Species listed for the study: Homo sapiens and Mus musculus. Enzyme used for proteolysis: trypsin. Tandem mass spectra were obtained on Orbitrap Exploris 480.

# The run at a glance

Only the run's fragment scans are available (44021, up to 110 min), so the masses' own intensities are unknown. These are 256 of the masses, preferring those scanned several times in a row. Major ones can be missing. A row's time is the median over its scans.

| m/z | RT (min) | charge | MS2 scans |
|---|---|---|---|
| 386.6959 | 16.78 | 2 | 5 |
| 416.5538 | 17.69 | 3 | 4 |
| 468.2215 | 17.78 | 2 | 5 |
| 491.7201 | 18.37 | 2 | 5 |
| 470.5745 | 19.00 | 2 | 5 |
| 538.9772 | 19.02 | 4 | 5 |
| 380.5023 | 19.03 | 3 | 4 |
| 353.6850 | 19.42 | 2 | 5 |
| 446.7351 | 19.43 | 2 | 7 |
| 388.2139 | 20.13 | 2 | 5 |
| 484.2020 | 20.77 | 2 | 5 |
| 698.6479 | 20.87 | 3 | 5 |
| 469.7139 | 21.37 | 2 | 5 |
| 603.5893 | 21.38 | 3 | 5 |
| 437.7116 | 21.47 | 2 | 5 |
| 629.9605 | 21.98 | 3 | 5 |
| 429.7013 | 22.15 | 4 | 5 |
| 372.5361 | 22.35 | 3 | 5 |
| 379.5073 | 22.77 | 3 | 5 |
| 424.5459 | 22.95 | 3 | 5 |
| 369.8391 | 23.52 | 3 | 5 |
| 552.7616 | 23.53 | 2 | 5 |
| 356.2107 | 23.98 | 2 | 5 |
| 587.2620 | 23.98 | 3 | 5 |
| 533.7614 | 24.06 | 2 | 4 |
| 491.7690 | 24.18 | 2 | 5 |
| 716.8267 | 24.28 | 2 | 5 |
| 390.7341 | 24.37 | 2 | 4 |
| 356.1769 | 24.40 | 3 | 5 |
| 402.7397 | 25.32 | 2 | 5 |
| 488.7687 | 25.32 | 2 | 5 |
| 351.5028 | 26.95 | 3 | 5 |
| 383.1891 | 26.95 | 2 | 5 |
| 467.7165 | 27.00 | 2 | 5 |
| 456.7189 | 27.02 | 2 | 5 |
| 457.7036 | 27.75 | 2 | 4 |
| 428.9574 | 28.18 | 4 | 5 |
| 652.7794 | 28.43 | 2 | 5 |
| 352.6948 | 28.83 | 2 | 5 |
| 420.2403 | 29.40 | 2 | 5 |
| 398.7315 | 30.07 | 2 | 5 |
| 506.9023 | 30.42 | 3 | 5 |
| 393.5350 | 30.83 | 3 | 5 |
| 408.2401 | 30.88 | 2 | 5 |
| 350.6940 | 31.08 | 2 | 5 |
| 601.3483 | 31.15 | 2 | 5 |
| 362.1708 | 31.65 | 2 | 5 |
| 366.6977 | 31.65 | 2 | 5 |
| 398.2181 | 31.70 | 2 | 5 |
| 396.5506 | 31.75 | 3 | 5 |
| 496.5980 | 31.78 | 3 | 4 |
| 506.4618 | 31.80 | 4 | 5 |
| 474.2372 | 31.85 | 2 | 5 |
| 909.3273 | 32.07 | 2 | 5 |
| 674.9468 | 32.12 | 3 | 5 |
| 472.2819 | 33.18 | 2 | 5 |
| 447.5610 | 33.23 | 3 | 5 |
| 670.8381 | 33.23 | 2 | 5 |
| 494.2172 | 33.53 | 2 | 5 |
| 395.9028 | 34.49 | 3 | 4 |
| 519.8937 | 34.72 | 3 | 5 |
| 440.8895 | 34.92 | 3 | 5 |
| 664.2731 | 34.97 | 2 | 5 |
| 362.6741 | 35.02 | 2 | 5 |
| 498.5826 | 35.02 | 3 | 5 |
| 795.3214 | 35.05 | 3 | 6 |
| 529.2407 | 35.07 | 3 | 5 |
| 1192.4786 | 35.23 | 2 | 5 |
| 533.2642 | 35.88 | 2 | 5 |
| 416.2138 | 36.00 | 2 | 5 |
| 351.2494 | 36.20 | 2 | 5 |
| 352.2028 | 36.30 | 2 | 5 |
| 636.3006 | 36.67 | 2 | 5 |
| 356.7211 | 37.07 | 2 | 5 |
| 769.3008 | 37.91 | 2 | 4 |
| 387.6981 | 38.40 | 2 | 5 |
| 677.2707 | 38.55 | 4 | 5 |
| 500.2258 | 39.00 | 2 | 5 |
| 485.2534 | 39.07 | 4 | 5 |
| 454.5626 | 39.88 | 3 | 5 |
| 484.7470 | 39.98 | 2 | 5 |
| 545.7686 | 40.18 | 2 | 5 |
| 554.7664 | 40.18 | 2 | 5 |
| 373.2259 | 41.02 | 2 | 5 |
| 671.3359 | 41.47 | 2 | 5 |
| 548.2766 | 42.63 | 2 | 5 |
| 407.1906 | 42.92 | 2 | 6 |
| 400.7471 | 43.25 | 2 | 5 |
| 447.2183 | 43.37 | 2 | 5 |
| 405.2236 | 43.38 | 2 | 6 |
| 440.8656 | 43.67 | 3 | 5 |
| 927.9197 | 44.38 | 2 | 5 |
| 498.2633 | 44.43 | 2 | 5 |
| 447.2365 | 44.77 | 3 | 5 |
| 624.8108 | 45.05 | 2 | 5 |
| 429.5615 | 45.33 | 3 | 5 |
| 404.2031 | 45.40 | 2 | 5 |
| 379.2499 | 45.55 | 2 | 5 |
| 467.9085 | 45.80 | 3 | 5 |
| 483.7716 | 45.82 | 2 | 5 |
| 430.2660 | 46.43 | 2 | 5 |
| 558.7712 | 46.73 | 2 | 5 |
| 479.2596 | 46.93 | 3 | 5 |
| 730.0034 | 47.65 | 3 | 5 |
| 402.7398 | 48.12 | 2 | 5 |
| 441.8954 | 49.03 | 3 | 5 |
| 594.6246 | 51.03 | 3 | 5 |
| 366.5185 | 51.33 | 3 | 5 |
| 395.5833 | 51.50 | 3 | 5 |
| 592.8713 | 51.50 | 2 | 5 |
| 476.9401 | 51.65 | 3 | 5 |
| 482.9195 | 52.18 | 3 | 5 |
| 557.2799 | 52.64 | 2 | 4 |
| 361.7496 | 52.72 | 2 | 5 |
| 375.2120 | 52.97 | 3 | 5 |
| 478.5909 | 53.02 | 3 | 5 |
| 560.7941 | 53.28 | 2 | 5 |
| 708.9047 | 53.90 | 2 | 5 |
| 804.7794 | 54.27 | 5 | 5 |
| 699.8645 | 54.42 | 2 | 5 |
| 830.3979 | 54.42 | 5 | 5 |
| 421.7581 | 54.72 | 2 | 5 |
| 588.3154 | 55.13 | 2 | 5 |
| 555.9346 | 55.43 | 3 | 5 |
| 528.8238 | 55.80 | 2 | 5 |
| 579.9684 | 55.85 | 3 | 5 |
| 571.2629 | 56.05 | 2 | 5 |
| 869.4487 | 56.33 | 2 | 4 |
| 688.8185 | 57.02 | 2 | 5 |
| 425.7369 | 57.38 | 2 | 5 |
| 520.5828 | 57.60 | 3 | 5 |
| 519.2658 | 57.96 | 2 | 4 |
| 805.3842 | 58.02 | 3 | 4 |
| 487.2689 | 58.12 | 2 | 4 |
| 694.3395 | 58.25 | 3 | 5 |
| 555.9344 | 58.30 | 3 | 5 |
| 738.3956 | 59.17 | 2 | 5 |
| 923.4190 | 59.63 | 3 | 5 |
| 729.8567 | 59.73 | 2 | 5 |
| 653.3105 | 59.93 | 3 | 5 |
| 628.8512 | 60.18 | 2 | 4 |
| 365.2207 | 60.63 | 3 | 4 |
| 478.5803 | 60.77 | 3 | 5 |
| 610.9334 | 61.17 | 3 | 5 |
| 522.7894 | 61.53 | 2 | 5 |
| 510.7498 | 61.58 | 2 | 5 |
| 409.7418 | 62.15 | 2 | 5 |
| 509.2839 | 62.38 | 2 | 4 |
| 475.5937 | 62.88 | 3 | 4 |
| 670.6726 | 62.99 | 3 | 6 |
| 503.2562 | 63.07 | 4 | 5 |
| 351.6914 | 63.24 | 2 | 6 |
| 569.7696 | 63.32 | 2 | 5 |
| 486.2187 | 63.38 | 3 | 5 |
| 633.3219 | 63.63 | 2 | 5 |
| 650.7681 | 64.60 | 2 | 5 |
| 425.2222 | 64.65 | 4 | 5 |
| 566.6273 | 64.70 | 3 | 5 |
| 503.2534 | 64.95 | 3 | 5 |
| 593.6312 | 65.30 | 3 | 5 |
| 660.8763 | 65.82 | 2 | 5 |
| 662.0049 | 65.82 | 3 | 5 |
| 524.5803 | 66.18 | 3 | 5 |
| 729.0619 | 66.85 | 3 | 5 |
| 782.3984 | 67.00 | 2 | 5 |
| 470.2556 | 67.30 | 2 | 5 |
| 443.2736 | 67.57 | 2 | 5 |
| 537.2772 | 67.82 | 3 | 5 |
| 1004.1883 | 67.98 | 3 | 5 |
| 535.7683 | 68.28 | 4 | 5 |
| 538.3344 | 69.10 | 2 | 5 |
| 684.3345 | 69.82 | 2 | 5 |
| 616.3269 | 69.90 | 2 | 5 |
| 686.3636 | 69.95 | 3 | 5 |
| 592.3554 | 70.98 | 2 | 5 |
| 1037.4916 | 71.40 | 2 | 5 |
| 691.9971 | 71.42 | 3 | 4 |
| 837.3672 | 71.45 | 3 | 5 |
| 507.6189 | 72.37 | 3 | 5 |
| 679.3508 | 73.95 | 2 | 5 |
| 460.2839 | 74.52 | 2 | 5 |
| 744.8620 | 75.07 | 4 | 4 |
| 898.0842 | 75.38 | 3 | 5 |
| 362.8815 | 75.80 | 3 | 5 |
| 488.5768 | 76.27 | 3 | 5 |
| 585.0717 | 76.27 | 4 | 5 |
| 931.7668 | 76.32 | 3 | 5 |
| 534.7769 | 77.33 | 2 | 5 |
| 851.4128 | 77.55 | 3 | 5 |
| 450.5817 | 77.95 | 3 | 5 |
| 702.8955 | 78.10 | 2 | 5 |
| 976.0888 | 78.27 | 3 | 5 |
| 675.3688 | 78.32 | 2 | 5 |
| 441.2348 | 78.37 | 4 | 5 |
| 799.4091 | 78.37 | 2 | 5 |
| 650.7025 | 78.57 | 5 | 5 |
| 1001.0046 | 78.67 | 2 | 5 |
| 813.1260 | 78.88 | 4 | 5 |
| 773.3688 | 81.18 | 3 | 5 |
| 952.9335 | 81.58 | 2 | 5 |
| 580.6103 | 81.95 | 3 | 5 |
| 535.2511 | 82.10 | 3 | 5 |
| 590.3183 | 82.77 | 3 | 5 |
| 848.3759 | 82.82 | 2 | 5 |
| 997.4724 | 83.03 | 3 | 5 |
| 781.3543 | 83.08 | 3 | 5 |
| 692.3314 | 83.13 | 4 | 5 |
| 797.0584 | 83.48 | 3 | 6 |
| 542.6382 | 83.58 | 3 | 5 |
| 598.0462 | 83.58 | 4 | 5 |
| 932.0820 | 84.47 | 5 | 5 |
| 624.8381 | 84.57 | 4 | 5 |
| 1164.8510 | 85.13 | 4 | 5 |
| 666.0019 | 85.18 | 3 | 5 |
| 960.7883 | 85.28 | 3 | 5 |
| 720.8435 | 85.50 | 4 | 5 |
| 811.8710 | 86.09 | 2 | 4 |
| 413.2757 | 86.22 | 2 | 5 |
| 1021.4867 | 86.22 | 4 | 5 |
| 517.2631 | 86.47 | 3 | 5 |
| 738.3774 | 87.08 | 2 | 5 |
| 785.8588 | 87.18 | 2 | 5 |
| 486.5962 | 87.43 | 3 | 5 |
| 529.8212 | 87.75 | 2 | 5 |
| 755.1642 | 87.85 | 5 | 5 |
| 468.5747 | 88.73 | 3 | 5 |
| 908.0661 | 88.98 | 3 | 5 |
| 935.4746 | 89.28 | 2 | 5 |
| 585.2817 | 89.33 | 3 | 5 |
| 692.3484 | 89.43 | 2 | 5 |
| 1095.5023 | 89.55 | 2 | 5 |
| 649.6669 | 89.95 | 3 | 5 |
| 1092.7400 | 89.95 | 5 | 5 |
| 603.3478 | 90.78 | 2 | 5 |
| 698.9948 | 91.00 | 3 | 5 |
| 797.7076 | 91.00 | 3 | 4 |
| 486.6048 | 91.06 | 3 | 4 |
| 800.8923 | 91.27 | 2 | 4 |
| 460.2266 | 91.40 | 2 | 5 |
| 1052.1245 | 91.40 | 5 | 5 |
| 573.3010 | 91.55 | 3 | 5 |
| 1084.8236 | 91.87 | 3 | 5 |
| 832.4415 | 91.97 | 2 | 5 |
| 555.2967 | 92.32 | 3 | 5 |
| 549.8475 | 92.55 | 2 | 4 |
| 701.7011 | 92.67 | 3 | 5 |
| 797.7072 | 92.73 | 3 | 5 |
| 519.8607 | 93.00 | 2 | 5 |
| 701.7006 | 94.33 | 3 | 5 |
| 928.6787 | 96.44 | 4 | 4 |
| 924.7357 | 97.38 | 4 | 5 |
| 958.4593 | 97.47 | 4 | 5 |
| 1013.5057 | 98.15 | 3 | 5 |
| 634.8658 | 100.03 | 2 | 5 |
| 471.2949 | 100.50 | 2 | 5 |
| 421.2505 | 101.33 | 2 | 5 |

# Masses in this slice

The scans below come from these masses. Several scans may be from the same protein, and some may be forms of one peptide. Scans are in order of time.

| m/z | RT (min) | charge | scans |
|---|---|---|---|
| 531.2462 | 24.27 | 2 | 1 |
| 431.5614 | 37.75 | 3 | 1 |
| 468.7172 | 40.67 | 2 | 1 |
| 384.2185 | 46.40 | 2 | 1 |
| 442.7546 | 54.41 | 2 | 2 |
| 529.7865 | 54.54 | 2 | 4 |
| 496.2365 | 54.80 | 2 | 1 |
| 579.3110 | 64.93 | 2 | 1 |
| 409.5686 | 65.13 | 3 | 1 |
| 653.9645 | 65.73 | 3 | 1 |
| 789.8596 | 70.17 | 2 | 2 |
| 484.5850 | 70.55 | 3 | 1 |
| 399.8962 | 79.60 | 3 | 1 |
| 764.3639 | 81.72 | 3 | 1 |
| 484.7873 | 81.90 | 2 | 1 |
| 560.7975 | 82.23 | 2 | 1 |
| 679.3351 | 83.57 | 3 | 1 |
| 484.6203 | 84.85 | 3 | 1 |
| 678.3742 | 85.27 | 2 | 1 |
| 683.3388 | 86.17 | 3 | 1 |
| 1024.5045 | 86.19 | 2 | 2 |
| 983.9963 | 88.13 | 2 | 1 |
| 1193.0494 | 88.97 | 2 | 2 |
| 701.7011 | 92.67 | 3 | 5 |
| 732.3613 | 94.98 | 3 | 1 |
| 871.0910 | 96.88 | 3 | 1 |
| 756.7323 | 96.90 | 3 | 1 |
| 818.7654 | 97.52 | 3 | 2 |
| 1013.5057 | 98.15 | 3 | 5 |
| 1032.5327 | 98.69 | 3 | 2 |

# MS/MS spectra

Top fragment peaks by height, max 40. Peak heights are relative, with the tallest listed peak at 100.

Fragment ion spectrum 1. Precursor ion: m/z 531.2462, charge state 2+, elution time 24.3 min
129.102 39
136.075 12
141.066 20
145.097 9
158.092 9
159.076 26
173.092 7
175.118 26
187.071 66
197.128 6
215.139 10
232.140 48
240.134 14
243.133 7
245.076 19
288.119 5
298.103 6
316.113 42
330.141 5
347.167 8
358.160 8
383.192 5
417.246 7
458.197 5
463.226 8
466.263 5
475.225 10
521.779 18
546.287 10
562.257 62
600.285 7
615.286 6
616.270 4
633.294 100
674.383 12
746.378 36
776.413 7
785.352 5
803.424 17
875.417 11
Candidates: {"ADELASQDGR": "99%"}
What each peak is: y1-NH3 (158.09), a2 (159.08), y1 (175.12), b2 (187.07), internal-EL-CO (215.14), y2 (232.14), internal-EL (243.13), internal-DE (245.08), a3 (288.12), b3-H2O (298.10), b3 (316.11), y3-NH3 (330.14), y3 (347.17), internal-DEL (358.16), y4-NH3 (458.20), y4 (475.23), y5 (562.26), y6-H2O (615.29), y6-NH3 (616.27), y6 (633.29), y7 (746.38), y8 (875.42)

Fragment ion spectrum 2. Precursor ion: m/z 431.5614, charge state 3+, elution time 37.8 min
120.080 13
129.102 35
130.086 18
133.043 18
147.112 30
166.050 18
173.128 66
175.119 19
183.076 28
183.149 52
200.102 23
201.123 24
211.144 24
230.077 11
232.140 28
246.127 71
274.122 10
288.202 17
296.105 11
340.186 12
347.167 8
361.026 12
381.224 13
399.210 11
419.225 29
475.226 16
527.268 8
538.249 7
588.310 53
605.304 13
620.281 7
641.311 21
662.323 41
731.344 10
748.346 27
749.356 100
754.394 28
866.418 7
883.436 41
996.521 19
Candidates: {"AQPLELNQHSR": "99%"}
What each peak is: y1 (175.12), b2-NH3 (183.08), b2 (200.10), internal-PLE (340.19), y3 (399.21), y4 (527.27), y5 (641.31), y6 (754.39), y7-NH3 (866.42), y7 (883.44), y8 (996.52)

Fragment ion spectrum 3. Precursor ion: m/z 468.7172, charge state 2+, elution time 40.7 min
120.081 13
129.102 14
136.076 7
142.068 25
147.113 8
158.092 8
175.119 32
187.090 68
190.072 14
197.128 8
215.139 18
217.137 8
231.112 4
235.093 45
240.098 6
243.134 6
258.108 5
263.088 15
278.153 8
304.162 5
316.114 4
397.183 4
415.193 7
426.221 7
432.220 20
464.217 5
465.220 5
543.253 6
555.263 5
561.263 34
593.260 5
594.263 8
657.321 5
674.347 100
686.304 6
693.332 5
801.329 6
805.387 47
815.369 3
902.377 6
Candidates: {"MMLEQER": "99%"}
What each peak is: y1-NH3 (158.09), y1 (175.12), internal-LE-CO (215.14), a2 (235.09), internal-EQ-H2O (240.10), internal-LE (243.13), internal-EQ (258.11), b2 (263.09), y2 (304.16), y3-NH3 (415.19), y3 (432.22), y4-H2O (543.25), y4 (561.26), y5-NH3 (657.32), y5 (674.35), y6 (805.39)

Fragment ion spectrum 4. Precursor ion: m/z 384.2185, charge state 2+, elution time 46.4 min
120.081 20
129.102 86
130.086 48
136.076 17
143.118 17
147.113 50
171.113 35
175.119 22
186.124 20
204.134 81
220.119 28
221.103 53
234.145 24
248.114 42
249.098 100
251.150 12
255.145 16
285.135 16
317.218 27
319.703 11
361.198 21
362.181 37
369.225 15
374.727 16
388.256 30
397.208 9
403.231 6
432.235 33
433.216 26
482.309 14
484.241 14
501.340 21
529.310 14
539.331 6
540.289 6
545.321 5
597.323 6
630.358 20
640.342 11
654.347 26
Candidates: {"LGLSYSK": "99%"}
What each peak is: y1-H2O (129.10), y1-NH3 (130.09), Y immonium (136.08), a2 (143.12), y1 (147.11), b2 (171.11), y2 (234.15), y3 (397.21), y4 (484.24), y5 (597.32), y6 (654.35)

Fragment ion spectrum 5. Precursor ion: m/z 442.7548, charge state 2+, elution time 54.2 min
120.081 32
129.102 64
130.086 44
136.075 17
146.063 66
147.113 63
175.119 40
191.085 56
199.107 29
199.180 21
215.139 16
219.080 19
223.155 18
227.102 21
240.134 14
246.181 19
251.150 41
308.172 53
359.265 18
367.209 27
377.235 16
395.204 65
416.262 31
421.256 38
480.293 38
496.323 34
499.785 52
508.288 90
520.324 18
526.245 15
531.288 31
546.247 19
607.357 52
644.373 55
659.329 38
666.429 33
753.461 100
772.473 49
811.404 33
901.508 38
Candidates: {"MSGLHLVK": "99%"}
What each peak is: y1-H2O (129.10), y1-NH3 (130.09), y1 (147.11), a2 (191.09), b2 (219.08), y2 (246.18), internal-GLH (308.17), y3 (359.27), y7²⁺ (377.24), internal-SGLH (395.20), internal-GLHL (421.26), y4 (496.32), b5 (526.25), y6 (666.43), y7 (753.46)

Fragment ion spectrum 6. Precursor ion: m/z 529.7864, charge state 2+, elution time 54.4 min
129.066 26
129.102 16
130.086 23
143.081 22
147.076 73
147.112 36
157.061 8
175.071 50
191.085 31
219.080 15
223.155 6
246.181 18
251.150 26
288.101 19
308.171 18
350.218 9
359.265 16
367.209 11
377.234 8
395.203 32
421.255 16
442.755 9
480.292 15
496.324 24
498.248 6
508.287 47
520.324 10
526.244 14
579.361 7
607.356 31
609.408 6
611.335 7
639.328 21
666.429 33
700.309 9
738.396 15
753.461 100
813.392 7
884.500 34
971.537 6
Compared with scan 5, this peptide measures about 174.06 Da heavier. Recurring here: scan 5's y1, y2, y3, y4, y6, y7 and y7²⁺. Shifted by that mass: scan 5's b5 to 700.31 (b7 here).
Candidates: {"SSMSGLHLVK": "99%"}
What each peak is: y1-H2O (129.10), y1-NH3 (130.09), a2 (147.08), y1 (147.11), b2-H2O (157.06), b2 (175.07), internal-SM-CO (191.09), internal-SM (219.08), internal-LH-CO (223.16), y2 (246.18), internal-LH (251.15), b3-H2O (288.10), internal-GLH (308.17), internal-HLV (350.22), y3 (359.27), y7²⁺ (377.23), internal-SGLH (395.20), internal-GLHL (421.26), y8²⁺ (442.76), y4 (496.32), y5 (609.41), y6 (666.43), b7 (700.31), y7 (753.46), b8 (813.39), y8 (884.50), y9 (971.54)

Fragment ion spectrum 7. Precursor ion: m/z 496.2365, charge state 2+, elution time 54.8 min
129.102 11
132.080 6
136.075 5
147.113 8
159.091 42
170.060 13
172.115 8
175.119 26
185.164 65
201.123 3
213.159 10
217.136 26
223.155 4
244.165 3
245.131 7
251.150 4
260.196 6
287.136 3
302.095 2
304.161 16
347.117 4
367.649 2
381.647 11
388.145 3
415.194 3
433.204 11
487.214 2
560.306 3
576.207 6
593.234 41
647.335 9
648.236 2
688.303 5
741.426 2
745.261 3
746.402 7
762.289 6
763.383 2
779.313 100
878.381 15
Candidates: {"LVWC[+57.0215]EER": "99%"}
What each peak is: W immonium (159.09), y1 (175.12), a2 (185.16), b2 (213.16), y2-NH3 (287.14), y2 (304.16), internal-WC[+57.0215] (347.12), y5-NH3²⁺ (381.65), y3-H2O (415.19), y3 (433.20), y4-NH3 (576.21), y4 (593.23), y5-NH3 (762.29), y5 (779.31), y6 (878.38)

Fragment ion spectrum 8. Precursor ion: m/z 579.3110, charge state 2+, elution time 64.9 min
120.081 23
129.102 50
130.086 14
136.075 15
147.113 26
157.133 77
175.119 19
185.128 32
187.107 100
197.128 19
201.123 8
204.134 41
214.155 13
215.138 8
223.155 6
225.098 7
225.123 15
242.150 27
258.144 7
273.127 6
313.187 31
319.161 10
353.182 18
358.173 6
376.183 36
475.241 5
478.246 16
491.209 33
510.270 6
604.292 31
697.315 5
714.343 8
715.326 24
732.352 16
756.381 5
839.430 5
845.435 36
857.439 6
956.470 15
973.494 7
Candidates: {"ALQLQLDGN[+0.9840]GK": "99%"}
What each peak is: y1-H2O (129.10), y1-NH3 (130.09), y1 (147.11), a2 (157.13), b2 (185.13), y2-NH3 (187.11), y2 (204.13), internal-LQ-CO (214.16), internal-LQ (242.15), b3 (313.19), y3 (319.16), y4-H2O (358.17), y4 (376.18), y9-H2O²⁺ (478.25), y5 (491.21), y6 (604.29), y7-H2O (714.34), y7-NH3 (715.33), y7 (732.35), y8 (845.44), y9-NH3 (956.47), y9 (973.49)

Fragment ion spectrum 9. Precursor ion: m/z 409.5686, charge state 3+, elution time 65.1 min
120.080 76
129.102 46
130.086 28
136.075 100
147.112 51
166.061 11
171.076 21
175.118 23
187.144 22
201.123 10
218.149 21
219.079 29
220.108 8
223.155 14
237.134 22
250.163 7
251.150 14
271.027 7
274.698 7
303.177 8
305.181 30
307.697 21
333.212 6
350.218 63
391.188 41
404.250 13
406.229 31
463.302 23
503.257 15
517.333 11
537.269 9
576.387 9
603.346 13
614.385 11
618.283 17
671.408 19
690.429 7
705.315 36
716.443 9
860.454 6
Candidates: {"IVHILNMTSAK": "99%"}
What each peak is: y1-H2O (129.10), y1-NH3 (130.09), y1 (147.11), y2-NH3 (201.12), y2 (218.15), y3 (305.18), b3 (350.22), y4 (406.23), b4 (463.30), y5 (537.27), b5 (576.39), b6 (690.43), y8-NH3 (860.45)

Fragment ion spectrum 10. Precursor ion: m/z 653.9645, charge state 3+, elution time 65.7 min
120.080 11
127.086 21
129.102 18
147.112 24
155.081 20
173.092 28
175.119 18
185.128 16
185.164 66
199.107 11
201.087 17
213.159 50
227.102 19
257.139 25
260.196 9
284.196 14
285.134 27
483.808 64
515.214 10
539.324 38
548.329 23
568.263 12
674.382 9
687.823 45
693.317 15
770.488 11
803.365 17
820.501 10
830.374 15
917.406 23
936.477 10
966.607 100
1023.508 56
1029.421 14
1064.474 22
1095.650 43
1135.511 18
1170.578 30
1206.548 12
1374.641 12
Candidates: {"AEGPSGSPAAAFSHC[+57.0215]VC[+57.0215]VR": "99%"}
What each peak is: F immonium (120.08), a2 (173.09), y1 (175.12), b2 (201.09), y9²⁺ (568.26), y12²⁺ (687.82), y5 (693.32), y15²⁺ (803.37), y6 (830.37), y7 (917.41), y8 (1064.47), y9 (1135.51), y10 (1206.55), y12 (1374.64)

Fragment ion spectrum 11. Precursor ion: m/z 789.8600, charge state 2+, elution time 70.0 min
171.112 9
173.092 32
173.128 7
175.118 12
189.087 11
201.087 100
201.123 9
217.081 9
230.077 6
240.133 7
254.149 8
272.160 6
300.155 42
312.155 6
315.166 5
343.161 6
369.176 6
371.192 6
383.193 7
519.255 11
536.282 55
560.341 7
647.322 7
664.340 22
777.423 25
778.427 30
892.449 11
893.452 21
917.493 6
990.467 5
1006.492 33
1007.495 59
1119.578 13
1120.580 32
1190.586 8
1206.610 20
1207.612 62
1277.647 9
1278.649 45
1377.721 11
Candidates: {"SEDNSEDEISNLVK": "60%", "something else": "40%"}
What each peak is: a2 (189.09), b2 (217.08), y5 (560.34), y8 (917.49)

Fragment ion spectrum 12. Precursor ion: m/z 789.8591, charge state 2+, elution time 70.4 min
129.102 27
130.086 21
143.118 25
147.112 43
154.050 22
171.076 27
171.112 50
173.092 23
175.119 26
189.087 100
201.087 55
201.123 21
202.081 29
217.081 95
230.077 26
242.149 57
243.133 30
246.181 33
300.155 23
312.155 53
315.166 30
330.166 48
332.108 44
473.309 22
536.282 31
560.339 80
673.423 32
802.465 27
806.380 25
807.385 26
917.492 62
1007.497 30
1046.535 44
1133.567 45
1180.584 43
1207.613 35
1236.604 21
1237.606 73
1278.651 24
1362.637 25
Candidates: {"SEDNSEDEISNLVK": "99%"}
What each peak is: y1-H2O (129.10), y1-NH3 (130.09), y1 (147.11), a2 (189.09), internal-IS (201.12), internal-NS (202.08), b2 (217.08), internal-DN (230.08), internal-EI (243.13), y2 (246.18), internal-EIS-H2O (312.16), internal-ISN (315.17), internal-EIS (330.17), b3 (332.11), y4 (473.31), y5 (560.34), y6 (673.42), y7 (802.47), y8 (917.49), y9 (1046.54), y10 (1133.57), y12 (1362.64)

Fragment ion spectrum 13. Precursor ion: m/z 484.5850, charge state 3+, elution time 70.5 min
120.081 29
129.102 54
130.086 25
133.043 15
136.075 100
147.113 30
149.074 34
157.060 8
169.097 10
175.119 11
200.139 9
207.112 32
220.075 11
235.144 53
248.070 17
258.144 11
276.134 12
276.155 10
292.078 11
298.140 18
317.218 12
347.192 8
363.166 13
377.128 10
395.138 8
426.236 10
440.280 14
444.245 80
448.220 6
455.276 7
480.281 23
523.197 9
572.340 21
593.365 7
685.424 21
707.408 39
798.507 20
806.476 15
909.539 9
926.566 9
Candidates: {"MC[+57.0215]SFQILKPAEK": "99%"}
What each peak is: F immonium (120.08), y1-H2O (129.10), y1-NH3 (130.09), C(cam) immonium (133.04), y1 (147.11), y2-H2O (258.14), y2 (276.16), b2 (292.08), internal-PAE (298.14), y3 (347.19), internal-SFQ (363.17), internal-C[+57.0215]SF-H2O (377.13), internal-C[+57.0215]SF (395.14), y4-H2O (426.24), y4 (444.25), y8-NH3²⁺ (455.28), internal-C[+57.0215]SFQ (523.20), y5 (572.34), y6 (685.42), y7 (798.51), y8-NH3 (909.54), y8 (926.57)

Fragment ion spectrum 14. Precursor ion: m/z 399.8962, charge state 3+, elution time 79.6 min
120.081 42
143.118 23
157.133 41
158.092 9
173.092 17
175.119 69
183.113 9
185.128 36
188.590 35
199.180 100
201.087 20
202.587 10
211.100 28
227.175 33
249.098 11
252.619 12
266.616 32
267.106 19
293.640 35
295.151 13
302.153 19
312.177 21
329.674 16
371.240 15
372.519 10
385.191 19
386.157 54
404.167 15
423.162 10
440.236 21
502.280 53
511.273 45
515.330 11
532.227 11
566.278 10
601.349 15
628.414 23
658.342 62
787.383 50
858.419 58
Candidates: {"LLLAEFAQHR": "99%"}
What each peak is: F immonium (120.08), internal-LA-CO (157.13), y1-NH3 (158.09), internal-AE-CO (173.09), y1 (175.12), internal-LA (185.13), a2 (199.18), internal-AE (201.09), b2 (227.18), y2-NH3 (295.15), y2 (312.18), y5²⁺ (329.67), y6-H2O²⁺ (385.19), y3 (440.24), y4 (511.27), y5 (658.34), y6 (787.38), y7 (858.42)

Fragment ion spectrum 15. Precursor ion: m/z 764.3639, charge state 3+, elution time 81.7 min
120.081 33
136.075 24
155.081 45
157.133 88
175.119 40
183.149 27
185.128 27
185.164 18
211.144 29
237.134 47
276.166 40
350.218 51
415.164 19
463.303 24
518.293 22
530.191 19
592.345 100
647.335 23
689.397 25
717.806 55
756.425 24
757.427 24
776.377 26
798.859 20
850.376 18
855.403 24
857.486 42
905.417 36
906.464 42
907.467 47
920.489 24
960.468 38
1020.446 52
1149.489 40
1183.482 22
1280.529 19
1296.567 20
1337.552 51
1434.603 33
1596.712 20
Candidates: {"VHLLEPPAPGMEDEEELETR": "99%"}
What each peak is: internal-PG (155.08), y1 (175.12), b2 (237.13), y2 (276.17), b3 (350.22), internal-PGME (415.16), b4 (463.30), y4 (518.29), internal-PGMED (530.19), b5 (592.35), y5 (647.34), b6 (689.40), y12²⁺ (717.81), y6 (776.38), y15²⁺ (850.38), b8 (857.49), y7 (905.42), y8 (1020.45), y9 (1149.49), y10 (1280.53), y11 (1337.55), y12 (1434.60)

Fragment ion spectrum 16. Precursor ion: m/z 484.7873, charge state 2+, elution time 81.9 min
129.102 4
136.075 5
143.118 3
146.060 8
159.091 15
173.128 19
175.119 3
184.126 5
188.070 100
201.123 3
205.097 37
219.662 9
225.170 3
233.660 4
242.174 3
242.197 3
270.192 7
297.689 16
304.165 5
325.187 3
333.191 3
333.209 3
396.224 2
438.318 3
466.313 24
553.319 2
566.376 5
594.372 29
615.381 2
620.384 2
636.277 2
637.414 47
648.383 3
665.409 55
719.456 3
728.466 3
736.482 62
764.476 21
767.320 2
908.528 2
Candidates: {"RIPVQAVW": "98%"}
What each peak is: W immonium (159.09), y1 (205.10), b4²⁺ (233.66), a2 (242.20), b2 (270.19), b5²⁺ (297.69), y2 (304.17), internal-PVQ (325.19), b6²⁺ (333.21), internal-PVQA (396.22), a4 (438.32), b4 (466.31), a5 (566.38), b5 (594.37), a6 (637.41), b6-NH3 (648.38), b6 (665.41), a7 (736.48), b7 (764.48)

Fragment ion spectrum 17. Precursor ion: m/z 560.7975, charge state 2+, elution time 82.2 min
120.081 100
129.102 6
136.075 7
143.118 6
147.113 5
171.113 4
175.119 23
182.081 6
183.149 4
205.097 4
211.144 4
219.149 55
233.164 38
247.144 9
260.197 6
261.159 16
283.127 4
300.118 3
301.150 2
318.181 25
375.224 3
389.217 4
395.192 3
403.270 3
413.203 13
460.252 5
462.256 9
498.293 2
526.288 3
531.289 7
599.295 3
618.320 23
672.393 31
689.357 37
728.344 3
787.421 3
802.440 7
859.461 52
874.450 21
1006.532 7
Candidates: {"FVSDPLSDLK": "99%"}
What each peak is: F immonium (120.08), y1-H2O (129.10), y1 (147.11), internal-PL-CO (183.15), internal-PL (211.14), a2 (219.15), b2 (247.14), y2 (260.20), internal-SDP (300.12), y3 (375.22), internal-SDPL (413.20), y4 (462.26), internal-PLSDL (526.29), y6 (672.39), y7 (787.42), y8 (874.45)

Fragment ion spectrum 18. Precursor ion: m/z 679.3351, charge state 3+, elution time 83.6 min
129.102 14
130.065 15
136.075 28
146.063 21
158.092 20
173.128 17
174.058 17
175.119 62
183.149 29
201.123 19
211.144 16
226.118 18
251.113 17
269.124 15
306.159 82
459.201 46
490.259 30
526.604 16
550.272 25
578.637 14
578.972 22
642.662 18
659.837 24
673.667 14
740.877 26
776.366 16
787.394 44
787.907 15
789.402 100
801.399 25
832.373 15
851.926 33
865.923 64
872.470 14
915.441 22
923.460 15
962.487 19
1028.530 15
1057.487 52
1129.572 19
Candidates: {"[+42.0106]-MERPPGLRPGAGGPWEMR": "99%"}
What each peak is: a1 (146.06), y1-NH3 (158.09), b1 (174.06), y1 (175.12), internal-PGA (226.12), y2 (306.16), b3 (459.20), b8²⁺ (490.26), y15³⁺ (526.60), y16³⁺ (578.64), y16³⁺ M+1 (578.97), b13²⁺ (659.84), y14²⁺ (740.88), y15²⁺ (789.40), b15²⁺ (801.40), y7 (832.37), b16²⁺ (865.92), y17-NH3²⁺ (923.46), b8-NH3 (962.49), y10 (1057.49)

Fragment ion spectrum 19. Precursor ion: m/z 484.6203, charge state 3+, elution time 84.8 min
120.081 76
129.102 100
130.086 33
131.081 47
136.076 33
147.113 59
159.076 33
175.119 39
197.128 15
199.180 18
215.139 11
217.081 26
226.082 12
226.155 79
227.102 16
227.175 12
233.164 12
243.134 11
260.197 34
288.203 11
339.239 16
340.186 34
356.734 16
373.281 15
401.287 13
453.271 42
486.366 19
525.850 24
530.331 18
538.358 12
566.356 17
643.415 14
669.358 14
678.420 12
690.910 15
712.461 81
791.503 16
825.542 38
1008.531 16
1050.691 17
Candidates: {"ASENPKLPELLLK": "99%"}
What each peak is: y1-H2O (129.10), y1-NH3 (130.09), a2 (131.08), y1 (147.11), b2 (159.08), y2 (260.20), internal-PKL (339.24), internal-LPE (340.19), y6²⁺ (356.73), y3 (373.28), internal-LPEL (453.27), y4 (486.37), y9²⁺ (525.85), internal-PELLL (566.36), internal-PKLPEL (678.42), y12²⁺ (690.91), y6 (712.46), y7 (825.54), y9 (1050.69)

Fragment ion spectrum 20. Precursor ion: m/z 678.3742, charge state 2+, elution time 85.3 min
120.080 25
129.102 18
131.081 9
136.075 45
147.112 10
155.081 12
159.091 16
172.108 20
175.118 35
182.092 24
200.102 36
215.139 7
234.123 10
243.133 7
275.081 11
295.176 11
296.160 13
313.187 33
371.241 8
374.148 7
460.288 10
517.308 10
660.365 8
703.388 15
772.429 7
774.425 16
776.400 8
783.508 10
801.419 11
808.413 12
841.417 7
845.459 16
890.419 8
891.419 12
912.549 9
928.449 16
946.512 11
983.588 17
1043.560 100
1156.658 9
Candidates: {"QALPTAAWGATLR": "99%"}
What each peak is: W immonium (159.09), a2 (172.11), y1 (175.12), b2-H2O (182.09), b2 (200.10), internal-TL (215.14), b3-H2O (295.18), b3-NH3 (296.16), b3 (313.19), y3-H2O (371.24), y4 (460.29), y5 (517.31), y6 (703.39), y7 (774.43), y8 (845.46), y9 (946.51), y10 (1043.56)

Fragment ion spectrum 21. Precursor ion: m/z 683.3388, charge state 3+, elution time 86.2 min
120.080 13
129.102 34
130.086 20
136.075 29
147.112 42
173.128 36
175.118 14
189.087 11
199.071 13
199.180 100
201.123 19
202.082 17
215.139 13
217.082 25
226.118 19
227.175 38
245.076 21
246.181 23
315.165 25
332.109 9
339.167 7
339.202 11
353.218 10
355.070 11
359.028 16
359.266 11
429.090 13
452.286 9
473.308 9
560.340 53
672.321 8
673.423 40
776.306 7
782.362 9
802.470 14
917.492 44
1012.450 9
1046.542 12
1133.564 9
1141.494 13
Against scan 12, this peptide measures about 469.29 Da heavier. Recurring here: that scan's y2, y4, y5, y6, y7, y8, y9 and y10.
Candidates: {"IIGSVSEDNSEDEISNLVK": "99%"}
What each peak is: y1-H2O (129.10), y1-NH3 (130.09), y1 (147.11), internal-IS-CO (173.13), internal-SE-CO (189.09), internal-SE-H2O (199.07), a2 (199.18), internal-IS (201.12), internal-NS (202.08), internal-SE (217.08), b2 (227.18), internal-ED (245.08), y2 (246.18), internal-ISN (315.17), internal-SED (332.11), b4-H2O (353.22), y3 (359.27), b5-H2O (452.29), y4 (473.31), y5 (560.34), y6 (673.42), y7 (802.47), y8 (917.49), y9 (1046.54), y10 (1133.56)

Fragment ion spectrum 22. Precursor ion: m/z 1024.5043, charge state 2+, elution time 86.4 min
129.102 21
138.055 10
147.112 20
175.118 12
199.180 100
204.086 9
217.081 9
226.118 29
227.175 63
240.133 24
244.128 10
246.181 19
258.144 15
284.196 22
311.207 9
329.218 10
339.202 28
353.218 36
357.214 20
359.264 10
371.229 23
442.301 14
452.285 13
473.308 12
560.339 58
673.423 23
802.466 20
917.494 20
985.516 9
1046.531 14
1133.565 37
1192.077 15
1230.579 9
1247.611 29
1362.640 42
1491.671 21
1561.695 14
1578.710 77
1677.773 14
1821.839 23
Same neutral mass as scan 21, in a different charge state and at about the same time. Shared peaks include scan 21's y3, y4, y5, y6, y7, y8, y9 and y10.
Candidates: {"IIGSVSEDNSEDEISNLVK": "99%"}
What each peak is: y1-H2O (129.10), y1 (147.11), a2 (199.18), internal-SE (217.08), internal-GSV-H2O (226.12), b2 (227.18), internal-IGS-H2O (240.13), internal-GSV (244.13), y2 (246.18), internal-IGS (258.14), b3 (284.20), b4-H2O (353.22), internal-IGSV (357.21), y3 (359.26), b4 (371.23), b5-H2O (452.29), y4 (473.31), y5 (560.34), y6 (673.42), y7 (802.47), y8 (917.49), y9 (1046.53), y10 (1133.57), y11-NH3 (1230.58), y11 (1247.61), y12 (1362.64), y13 (1491.67), y14-NH3 (1561.70), y14 (1578.71), y15 (1677.77), y17 (1821.84)

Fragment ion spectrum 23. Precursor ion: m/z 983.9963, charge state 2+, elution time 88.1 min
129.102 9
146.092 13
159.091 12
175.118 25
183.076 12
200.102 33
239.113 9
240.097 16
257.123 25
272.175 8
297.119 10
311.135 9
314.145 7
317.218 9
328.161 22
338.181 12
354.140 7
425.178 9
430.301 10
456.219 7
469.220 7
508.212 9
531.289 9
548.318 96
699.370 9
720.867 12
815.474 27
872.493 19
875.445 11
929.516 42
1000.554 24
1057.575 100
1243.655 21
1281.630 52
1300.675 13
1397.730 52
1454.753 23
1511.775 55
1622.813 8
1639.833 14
Candidates: {"AQQQGGPGWGAGGPGLPLYR": "99%"}
What each peak is: W immonium (159.09), y1 (175.12), b2-NH3 (183.08), b2 (200.10), internal-QQ (257.12), b3-NH3 (311.14), internal-QQG (314.15), b3 (328.16), y2 (338.18), b4 (456.22), internal-PGWGA (469.22), y4-NH3 (531.29), y4 (548.32), y14²⁺ (699.37), y7 (815.47), y8 (872.49), y9 (929.52), y10 (1000.55), y11 (1057.58), y12 (1243.66), y13 (1300.68), y14 (1397.73), y15 (1454.75), y16 (1511.78), y17-NH3 (1622.81), y17 (1639.83)

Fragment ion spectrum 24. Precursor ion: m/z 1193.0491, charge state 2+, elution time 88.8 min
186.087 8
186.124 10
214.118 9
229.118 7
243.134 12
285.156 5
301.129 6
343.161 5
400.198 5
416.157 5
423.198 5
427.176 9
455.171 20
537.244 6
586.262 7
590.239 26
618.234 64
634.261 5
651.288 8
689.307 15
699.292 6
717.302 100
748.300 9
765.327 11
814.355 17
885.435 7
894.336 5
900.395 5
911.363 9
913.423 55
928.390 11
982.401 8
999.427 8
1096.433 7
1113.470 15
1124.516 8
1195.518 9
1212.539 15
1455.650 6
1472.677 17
Candidates: {"MADHYVPVPGGPNNNNYANVEL": "90%"}
What each peak is: internal-AN (186.09), internal-NV-CO (186.12), internal-NV (214.12), internal-VE (229.12), y2-H2O (243.13), internal-ANV (285.16), internal-HY (301.13), internal-NVE (343.16), internal-HYV (400.20), internal-DHY (416.16), internal-PGGPN (423.20), a4 (427.18), b4 (455.17), internal-PGGPNN (537.24), a5 (590.24), b5 (618.23), a6 (689.31), b6-H2O (699.29), b6 (717.30), b7 (814.36), a8 (885.44), b8 (913.42), b11 (1124.52), y14-NH3 (1455.65), y14 (1472.68)

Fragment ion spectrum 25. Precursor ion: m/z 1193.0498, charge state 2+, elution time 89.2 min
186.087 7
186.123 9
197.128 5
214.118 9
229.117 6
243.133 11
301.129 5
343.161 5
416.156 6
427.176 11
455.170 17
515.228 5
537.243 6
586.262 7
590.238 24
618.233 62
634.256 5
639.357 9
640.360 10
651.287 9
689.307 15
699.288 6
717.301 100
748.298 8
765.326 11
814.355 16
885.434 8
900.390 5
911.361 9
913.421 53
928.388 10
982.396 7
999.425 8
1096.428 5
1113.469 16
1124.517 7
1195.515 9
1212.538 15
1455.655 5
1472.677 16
The same precursor as scan 24 and at about the same time. Shared peaks include that scan's b4, b5, b6, b7, b8, b11 and y14.
Candidates: {"MADHYVPVPGGPNNNNYANVEL": "90%"}
What each peak is: internal-AN (186.09), internal-NV-CO (186.12), internal-VP (197.13), internal-NV (214.12), internal-VE (229.12), y2-H2O (243.13), internal-HY (301.13), internal-NVE (343.16), internal-DHY (416.16), a4 (427.18), b4 (455.17), internal-DHYV (515.23), internal-PGGPNN (537.24), a5 (590.24), b5 (618.23), a6 (689.31), b6-H2O (699.29), b6 (717.30), b7 (814.36), b8 (913.42), b11 (1124.52), y14-NH3 (1455.66), y14 (1472.68)

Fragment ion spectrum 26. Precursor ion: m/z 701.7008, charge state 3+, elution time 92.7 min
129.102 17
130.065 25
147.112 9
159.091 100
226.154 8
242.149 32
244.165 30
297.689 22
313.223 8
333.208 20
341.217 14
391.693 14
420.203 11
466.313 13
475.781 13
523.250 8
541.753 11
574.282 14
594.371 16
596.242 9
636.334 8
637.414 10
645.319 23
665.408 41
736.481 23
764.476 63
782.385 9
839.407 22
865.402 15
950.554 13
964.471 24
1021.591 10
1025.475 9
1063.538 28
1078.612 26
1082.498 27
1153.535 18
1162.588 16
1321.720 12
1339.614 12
Relative to scan 16, the neutral mass is about 1134.52 Da heavier. Recurring here: that scan's b4, b5, b5²⁺, b6, b6²⁺ and b7. Shifted by that mass: that scan's y1 to 1339.61 (y12 here).
Candidates: {"RIPVQAVWAGWGHASENPK": "99%"}
What each peak is: y1-H2O (129.10), y1 (147.11), W immonium (159.09), y2-H2O (226.15), y2 (244.17), b5²⁺ (297.69), b6²⁺ (333.21), y7²⁺ (391.69), y8²⁺ (420.20), b4 (466.31), b8²⁺ (475.78), y10²⁺ (541.75), y5 (574.28), b5 (594.37), a6 (637.41), y6 (645.32), b6 (665.41), a7 (736.48), b7 (764.48), y7 (782.39), b8 (950.55), b9 (1021.59), y9 (1025.48), b10 (1078.61), y10 (1082.50), y11 (1153.54), b12 (1321.72), y12 (1339.61)

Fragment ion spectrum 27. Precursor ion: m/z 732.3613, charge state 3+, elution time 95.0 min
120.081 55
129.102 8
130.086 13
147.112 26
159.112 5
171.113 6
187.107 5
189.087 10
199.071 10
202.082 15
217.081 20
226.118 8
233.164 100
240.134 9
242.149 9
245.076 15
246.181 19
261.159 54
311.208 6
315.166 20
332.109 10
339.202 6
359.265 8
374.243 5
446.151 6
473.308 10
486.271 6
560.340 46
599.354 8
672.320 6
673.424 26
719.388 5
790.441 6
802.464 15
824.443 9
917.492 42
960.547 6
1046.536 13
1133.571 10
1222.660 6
Compared with scan 21, the neutral mass is about 147.07 Da heavier. The peaks in common include scan 21's y3, y4, y5, y6, y7, y8, y9 and y10. Shifted by that mass: scan 21's b2 to 374.24 (b3 here).
Candidates: {"FIIGSVSEDNSEDEISNLVK": "99%"}
What each peak is: F immonium (120.08), y1-H2O (129.10), y1-NH3 (130.09), y1 (147.11), internal-SV-CO (159.11), internal-IG (171.11), internal-SV (187.11), internal-SE-CO (189.09), internal-SE-H2O (199.07), internal-NS (202.08), internal-SE (217.08), a2 (233.16), internal-ED (245.08), y2 (246.18), b2 (261.16), internal-ISN (315.17), internal-SED (332.11), y3 (359.27), b3 (374.24), internal-SEDN (446.15), y4 (473.31), y5 (560.34), b6-H2O (599.35), y6 (673.42), y7 (802.46), y8 (917.49), y9 (1046.54), y10 (1133.57)

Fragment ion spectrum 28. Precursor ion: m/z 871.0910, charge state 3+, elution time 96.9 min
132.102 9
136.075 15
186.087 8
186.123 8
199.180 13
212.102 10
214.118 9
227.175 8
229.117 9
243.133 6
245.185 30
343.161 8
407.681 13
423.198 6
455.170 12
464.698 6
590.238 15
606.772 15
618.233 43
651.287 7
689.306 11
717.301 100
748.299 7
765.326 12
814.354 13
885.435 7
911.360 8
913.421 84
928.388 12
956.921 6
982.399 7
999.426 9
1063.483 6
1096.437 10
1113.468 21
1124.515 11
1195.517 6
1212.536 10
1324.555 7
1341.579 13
Against scan 25, the neutral mass is about 226.17 Da heavier. Shared peaks include scan 25's b4, b5, b6, b7, b8 and b11.
Candidates: {"MADHYVPVPGGPNNNNYANVELIL": "90%"}
What each peak is: y1 (132.10), Y immonium (136.08), internal-AN (186.09), internal-NV-CO (186.12), internal-PN (212.10), internal-NV (214.12), y2-H2O (227.18), internal-VE (229.12), internal-EL (243.13), y2 (245.19), internal-NVE (343.16), b7²⁺ (407.68), internal-PGGPN (423.20), b4 (455.17), a5 (590.24), b5 (618.23), a6 (689.31), b6 (717.30), b7 (814.35), b8 (913.42), b11 (1124.52)

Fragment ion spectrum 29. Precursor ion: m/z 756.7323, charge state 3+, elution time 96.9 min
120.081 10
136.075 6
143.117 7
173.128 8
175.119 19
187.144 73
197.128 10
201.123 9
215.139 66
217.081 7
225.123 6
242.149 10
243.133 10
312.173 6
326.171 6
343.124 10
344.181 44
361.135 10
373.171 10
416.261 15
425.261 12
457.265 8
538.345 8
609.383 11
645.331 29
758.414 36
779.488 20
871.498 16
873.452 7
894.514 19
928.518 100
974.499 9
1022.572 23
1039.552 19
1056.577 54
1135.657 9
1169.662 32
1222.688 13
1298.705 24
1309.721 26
Candidates: {"GSDTLSDLGISSLQDGLALHIR": "99%"}
What each peak is: y1 (175.12), internal-GLA (242.15), b4-H2O (343.12), b4 (361.14), internal-SDLG (373.17), y3 (425.26), y4 (538.35), y5 (609.38), y7 (779.49), y8 (894.51), y9 (1022.57), y10 (1135.66), y11 (1222.69), y12 (1309.72)

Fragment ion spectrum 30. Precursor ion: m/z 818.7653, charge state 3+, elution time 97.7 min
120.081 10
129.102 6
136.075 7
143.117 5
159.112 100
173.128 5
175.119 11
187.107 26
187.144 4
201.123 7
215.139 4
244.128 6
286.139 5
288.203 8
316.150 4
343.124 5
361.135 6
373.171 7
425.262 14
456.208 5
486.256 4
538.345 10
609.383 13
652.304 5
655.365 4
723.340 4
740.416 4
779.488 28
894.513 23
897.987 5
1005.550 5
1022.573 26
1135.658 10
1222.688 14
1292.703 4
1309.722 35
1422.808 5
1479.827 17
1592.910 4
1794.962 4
Compared with scan 29, this peptide measures about 186.10 Da heavier. The peaks in common include that scan's y4, y5, y7, y8, y9, y10, y11 and y12.
Candidates: {"SVGSDTLSDLGISSLQDGLALHIR": "99%"}
What each peak is: a2 (159.11), internal-LS-CO (173.13), y1 (175.12), b2 (187.11), internal-TL-CO (187.14), internal-LS (201.12), internal-TL (215.14), b3 (244.13), internal-DLG (286.14), y2 (288.20), internal-LSD (316.15), internal-GSDT (361.14), internal-SDLG (373.17), y3 (425.26), y4 (538.35), y5 (609.38), y12²⁺ (655.37), y14²⁺ (740.42), y7 (779.49), y8 (894.51), y17²⁺ (897.99), y9-NH3 (1005.55), y9 (1022.57), y10 (1135.66), y11 (1222.69), y12-NH3 (1292.70), y12 (1309.72), y13 (1422.81), y14 (1479.83), y15 (1592.91), y17 (1794.96)

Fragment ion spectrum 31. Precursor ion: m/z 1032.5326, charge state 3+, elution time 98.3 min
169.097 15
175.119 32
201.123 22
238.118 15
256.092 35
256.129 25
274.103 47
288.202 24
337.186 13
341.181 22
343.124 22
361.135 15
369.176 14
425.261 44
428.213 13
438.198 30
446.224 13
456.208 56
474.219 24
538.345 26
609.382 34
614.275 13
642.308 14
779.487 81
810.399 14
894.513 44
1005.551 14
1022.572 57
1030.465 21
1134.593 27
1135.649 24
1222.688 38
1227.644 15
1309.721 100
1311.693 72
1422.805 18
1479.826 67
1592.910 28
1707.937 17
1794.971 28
Relative to scan 30, this peptide measures about 641.30 Da heavier. Recurring here: that scan's y9, y10, y11, y12, y13, y14, y15 and y17.
Candidates: {"EGSLSPASVGSDTLSDLGISSLQDGLALHIR": "99%"}
What each peak is: internal-PA (169.10), y1 (175.12), internal-SL (201.12), internal-SPA-H2O (238.12), b3-H2O (256.09), internal-SPA (256.13), b3 (274.10), y2 (288.20), internal-GSDT (361.14), b4-H2O (369.18), y3 (425.26), a5 (446.22), b5-H2O (456.21), b5 (474.22), y4 (538.35), y5 (609.38), b7 (642.31), y7 (779.49), b9-H2O (810.40), y8 (894.51), y9-NH3 (1005.55), y9 (1022.57), y22²⁺ (1134.59), y10 (1135.65), y11 (1222.69), y24²⁺ (1227.64), y12 (1309.72), y26²⁺ (1311.69), y13 (1422.81), y14 (1479.83), y15 (1592.91), y16 (1707.94), y17 (1794.97)

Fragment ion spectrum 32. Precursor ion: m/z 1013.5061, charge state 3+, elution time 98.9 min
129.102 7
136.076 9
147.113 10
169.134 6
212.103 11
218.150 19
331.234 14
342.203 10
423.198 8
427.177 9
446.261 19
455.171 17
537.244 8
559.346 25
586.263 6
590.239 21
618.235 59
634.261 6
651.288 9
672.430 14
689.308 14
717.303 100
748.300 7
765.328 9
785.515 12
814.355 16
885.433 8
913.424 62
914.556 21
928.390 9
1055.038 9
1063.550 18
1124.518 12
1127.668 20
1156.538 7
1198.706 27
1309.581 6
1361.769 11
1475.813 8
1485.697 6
Against scan 28, the neutral mass is about 427.25 Da heavier. Shared peaks include that scan's b4, b5, b6, b7, b8 and b11. Moved by the same mass: that scan's y1 to 559.35 (y5 here), y2 to 672.43 (y6 here).
Candidates: {"MADHYVPVPGGPNNNNYANVELILDIAK": "99%"}
What each peak is: y1-H2O (129.10), Y immonium (136.08), y1 (147.11), internal-PN (212.10), y2 (218.15), y3 (331.23), internal-VEL (342.20), internal-PGGPN (423.20), a4 (427.18), y4 (446.26), b4 (455.17), internal-PGGPNN (537.24), y5 (559.35), a5 (590.24), b5 (618.24), y6 (672.43), a6 (689.31), b6 (717.30), y7 (785.52), b7 (814.36), a8 (885.43), b8 (913.42), y8 (914.56), y20-NH3²⁺ (1055.04), y20²⁺ (1063.55), b11 (1124.52), y10 (1127.67), y11 (1198.71), y12 (1361.77), y13 (1475.81)

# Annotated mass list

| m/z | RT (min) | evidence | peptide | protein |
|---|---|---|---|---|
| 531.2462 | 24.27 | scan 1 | ADELASQDGR | PPP2R5C |
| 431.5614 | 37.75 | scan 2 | AQPLELNQHSR | ACACA |
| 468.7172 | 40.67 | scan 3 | MMLEQER | KIF5B |
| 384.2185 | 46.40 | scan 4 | LGLSYSK | HPS6 |
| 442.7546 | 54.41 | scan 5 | MSGLHLVK | ACACA (or a close relative) |
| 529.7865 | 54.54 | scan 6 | SSMSGLHLVK | ACACA |
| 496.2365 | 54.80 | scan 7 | LVWC[+57.0215]EER | HPS6 |
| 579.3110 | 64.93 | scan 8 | ALQLQLDGN[+0.9840]GK | HPS6 |
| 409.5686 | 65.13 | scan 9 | IVHILNMTSAK | CHUK |
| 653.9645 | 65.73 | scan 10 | AEGPSGSPAAAFSHC[+57.0215]VC[+57.0215]VR | HPS6 |
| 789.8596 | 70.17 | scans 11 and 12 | SEDNSEDEISNLVK | ACACA |
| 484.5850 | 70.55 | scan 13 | MC[+57.0215]SFQILKPAEK | PPP1CC |
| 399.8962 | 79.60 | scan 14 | LLLAEFAQHR | HPS6 |
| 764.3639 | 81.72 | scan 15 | VHLLEPPAPGMEDEEELETR | HPS6 |
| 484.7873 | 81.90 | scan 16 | RIPVQAVW | ACACA (or a close relative) |
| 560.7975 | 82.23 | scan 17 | FVSDPLSDLK | PPP2R5C (or a close relative) |
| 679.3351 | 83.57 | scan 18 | [+42.0106]-MERPPGLRPGAGGPWEMR | CHUK |
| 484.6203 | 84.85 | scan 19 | ASENPKLPELLLK | ACACA |
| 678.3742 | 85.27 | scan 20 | QALPTAAWGATLR | HPS6 |
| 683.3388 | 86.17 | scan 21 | IIGSVSEDNSEDEISNLVK | ACACA |
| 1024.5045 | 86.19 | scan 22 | IIGSVSEDNSEDEISNLVK | ACACA |
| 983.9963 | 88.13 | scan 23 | AQQQGGPGWGAGGPGLPLYR | HPS6 |
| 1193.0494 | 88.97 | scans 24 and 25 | MADHYVPVPGGPNNNNYANVEL | ACACA (or a close relative) |
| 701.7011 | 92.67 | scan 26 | RIPVQAVWAGWGHASENPK | ACACA (or a close relative) |
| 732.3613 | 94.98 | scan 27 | FIIGSVSEDNSEDEISNLVK | ACACA |
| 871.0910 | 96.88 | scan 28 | MADHYVPVPGGPNNNNYANVELIL | ACACA |
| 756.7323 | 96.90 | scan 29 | GSDTLSDLGISSLQDGLALHIR | ACACA |
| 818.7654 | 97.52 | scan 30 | SVGSDTLSDLGISSLQDGLALHIR | ACACA |
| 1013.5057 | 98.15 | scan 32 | MADHYVPVPGGPNNNNYANVELILDIAK | ACACA |
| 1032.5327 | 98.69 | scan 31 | EGSLSPASVGSDTLSDLGISSLQDGLALHIR | ACACA |

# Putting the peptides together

- Scans 1 and 17: 2 peptides of Serine/threonine-protein phosphatase 2A 56 kDa regulatory subunit gamma isoform (PPP2R5C, Q13362). These scans cover residues 55-64 and 515-524 of its 524 residues. 1 of the peptides could also come from a close relative.
- Scans 2, 5, 6, 12, 16, 19, 21, 22, 24, 25, 26, 27, 28, 29, 30, 31 and 32: 15 peptides of Acetyl-CoA carboxylase 1 (ACACA, Q13085). These scans cover residues 8-38, 46-86 and 171-224 of its 2346 residues. 4 of the peptides could also come from a close relative. Scan 11 may belong here too.
- Scans 4, 7, 8, 10, 14, 15, 20 and 23: 8 peptides of BLOC-2 complex member HPS6 (HPS6, Q86YV9). These scans cover residues 138-144, 148-166, 233-239, 353-372, 511-534, 587-606 and 673-682 of its 775 residues.
- Scans 9 and 18: 2 peptides of Inhibitor of nuclear factor kappa-B kinase subunit alpha (CHUK, O15111). These scans cover residues 1-18 and 312-322 of its 745 residues.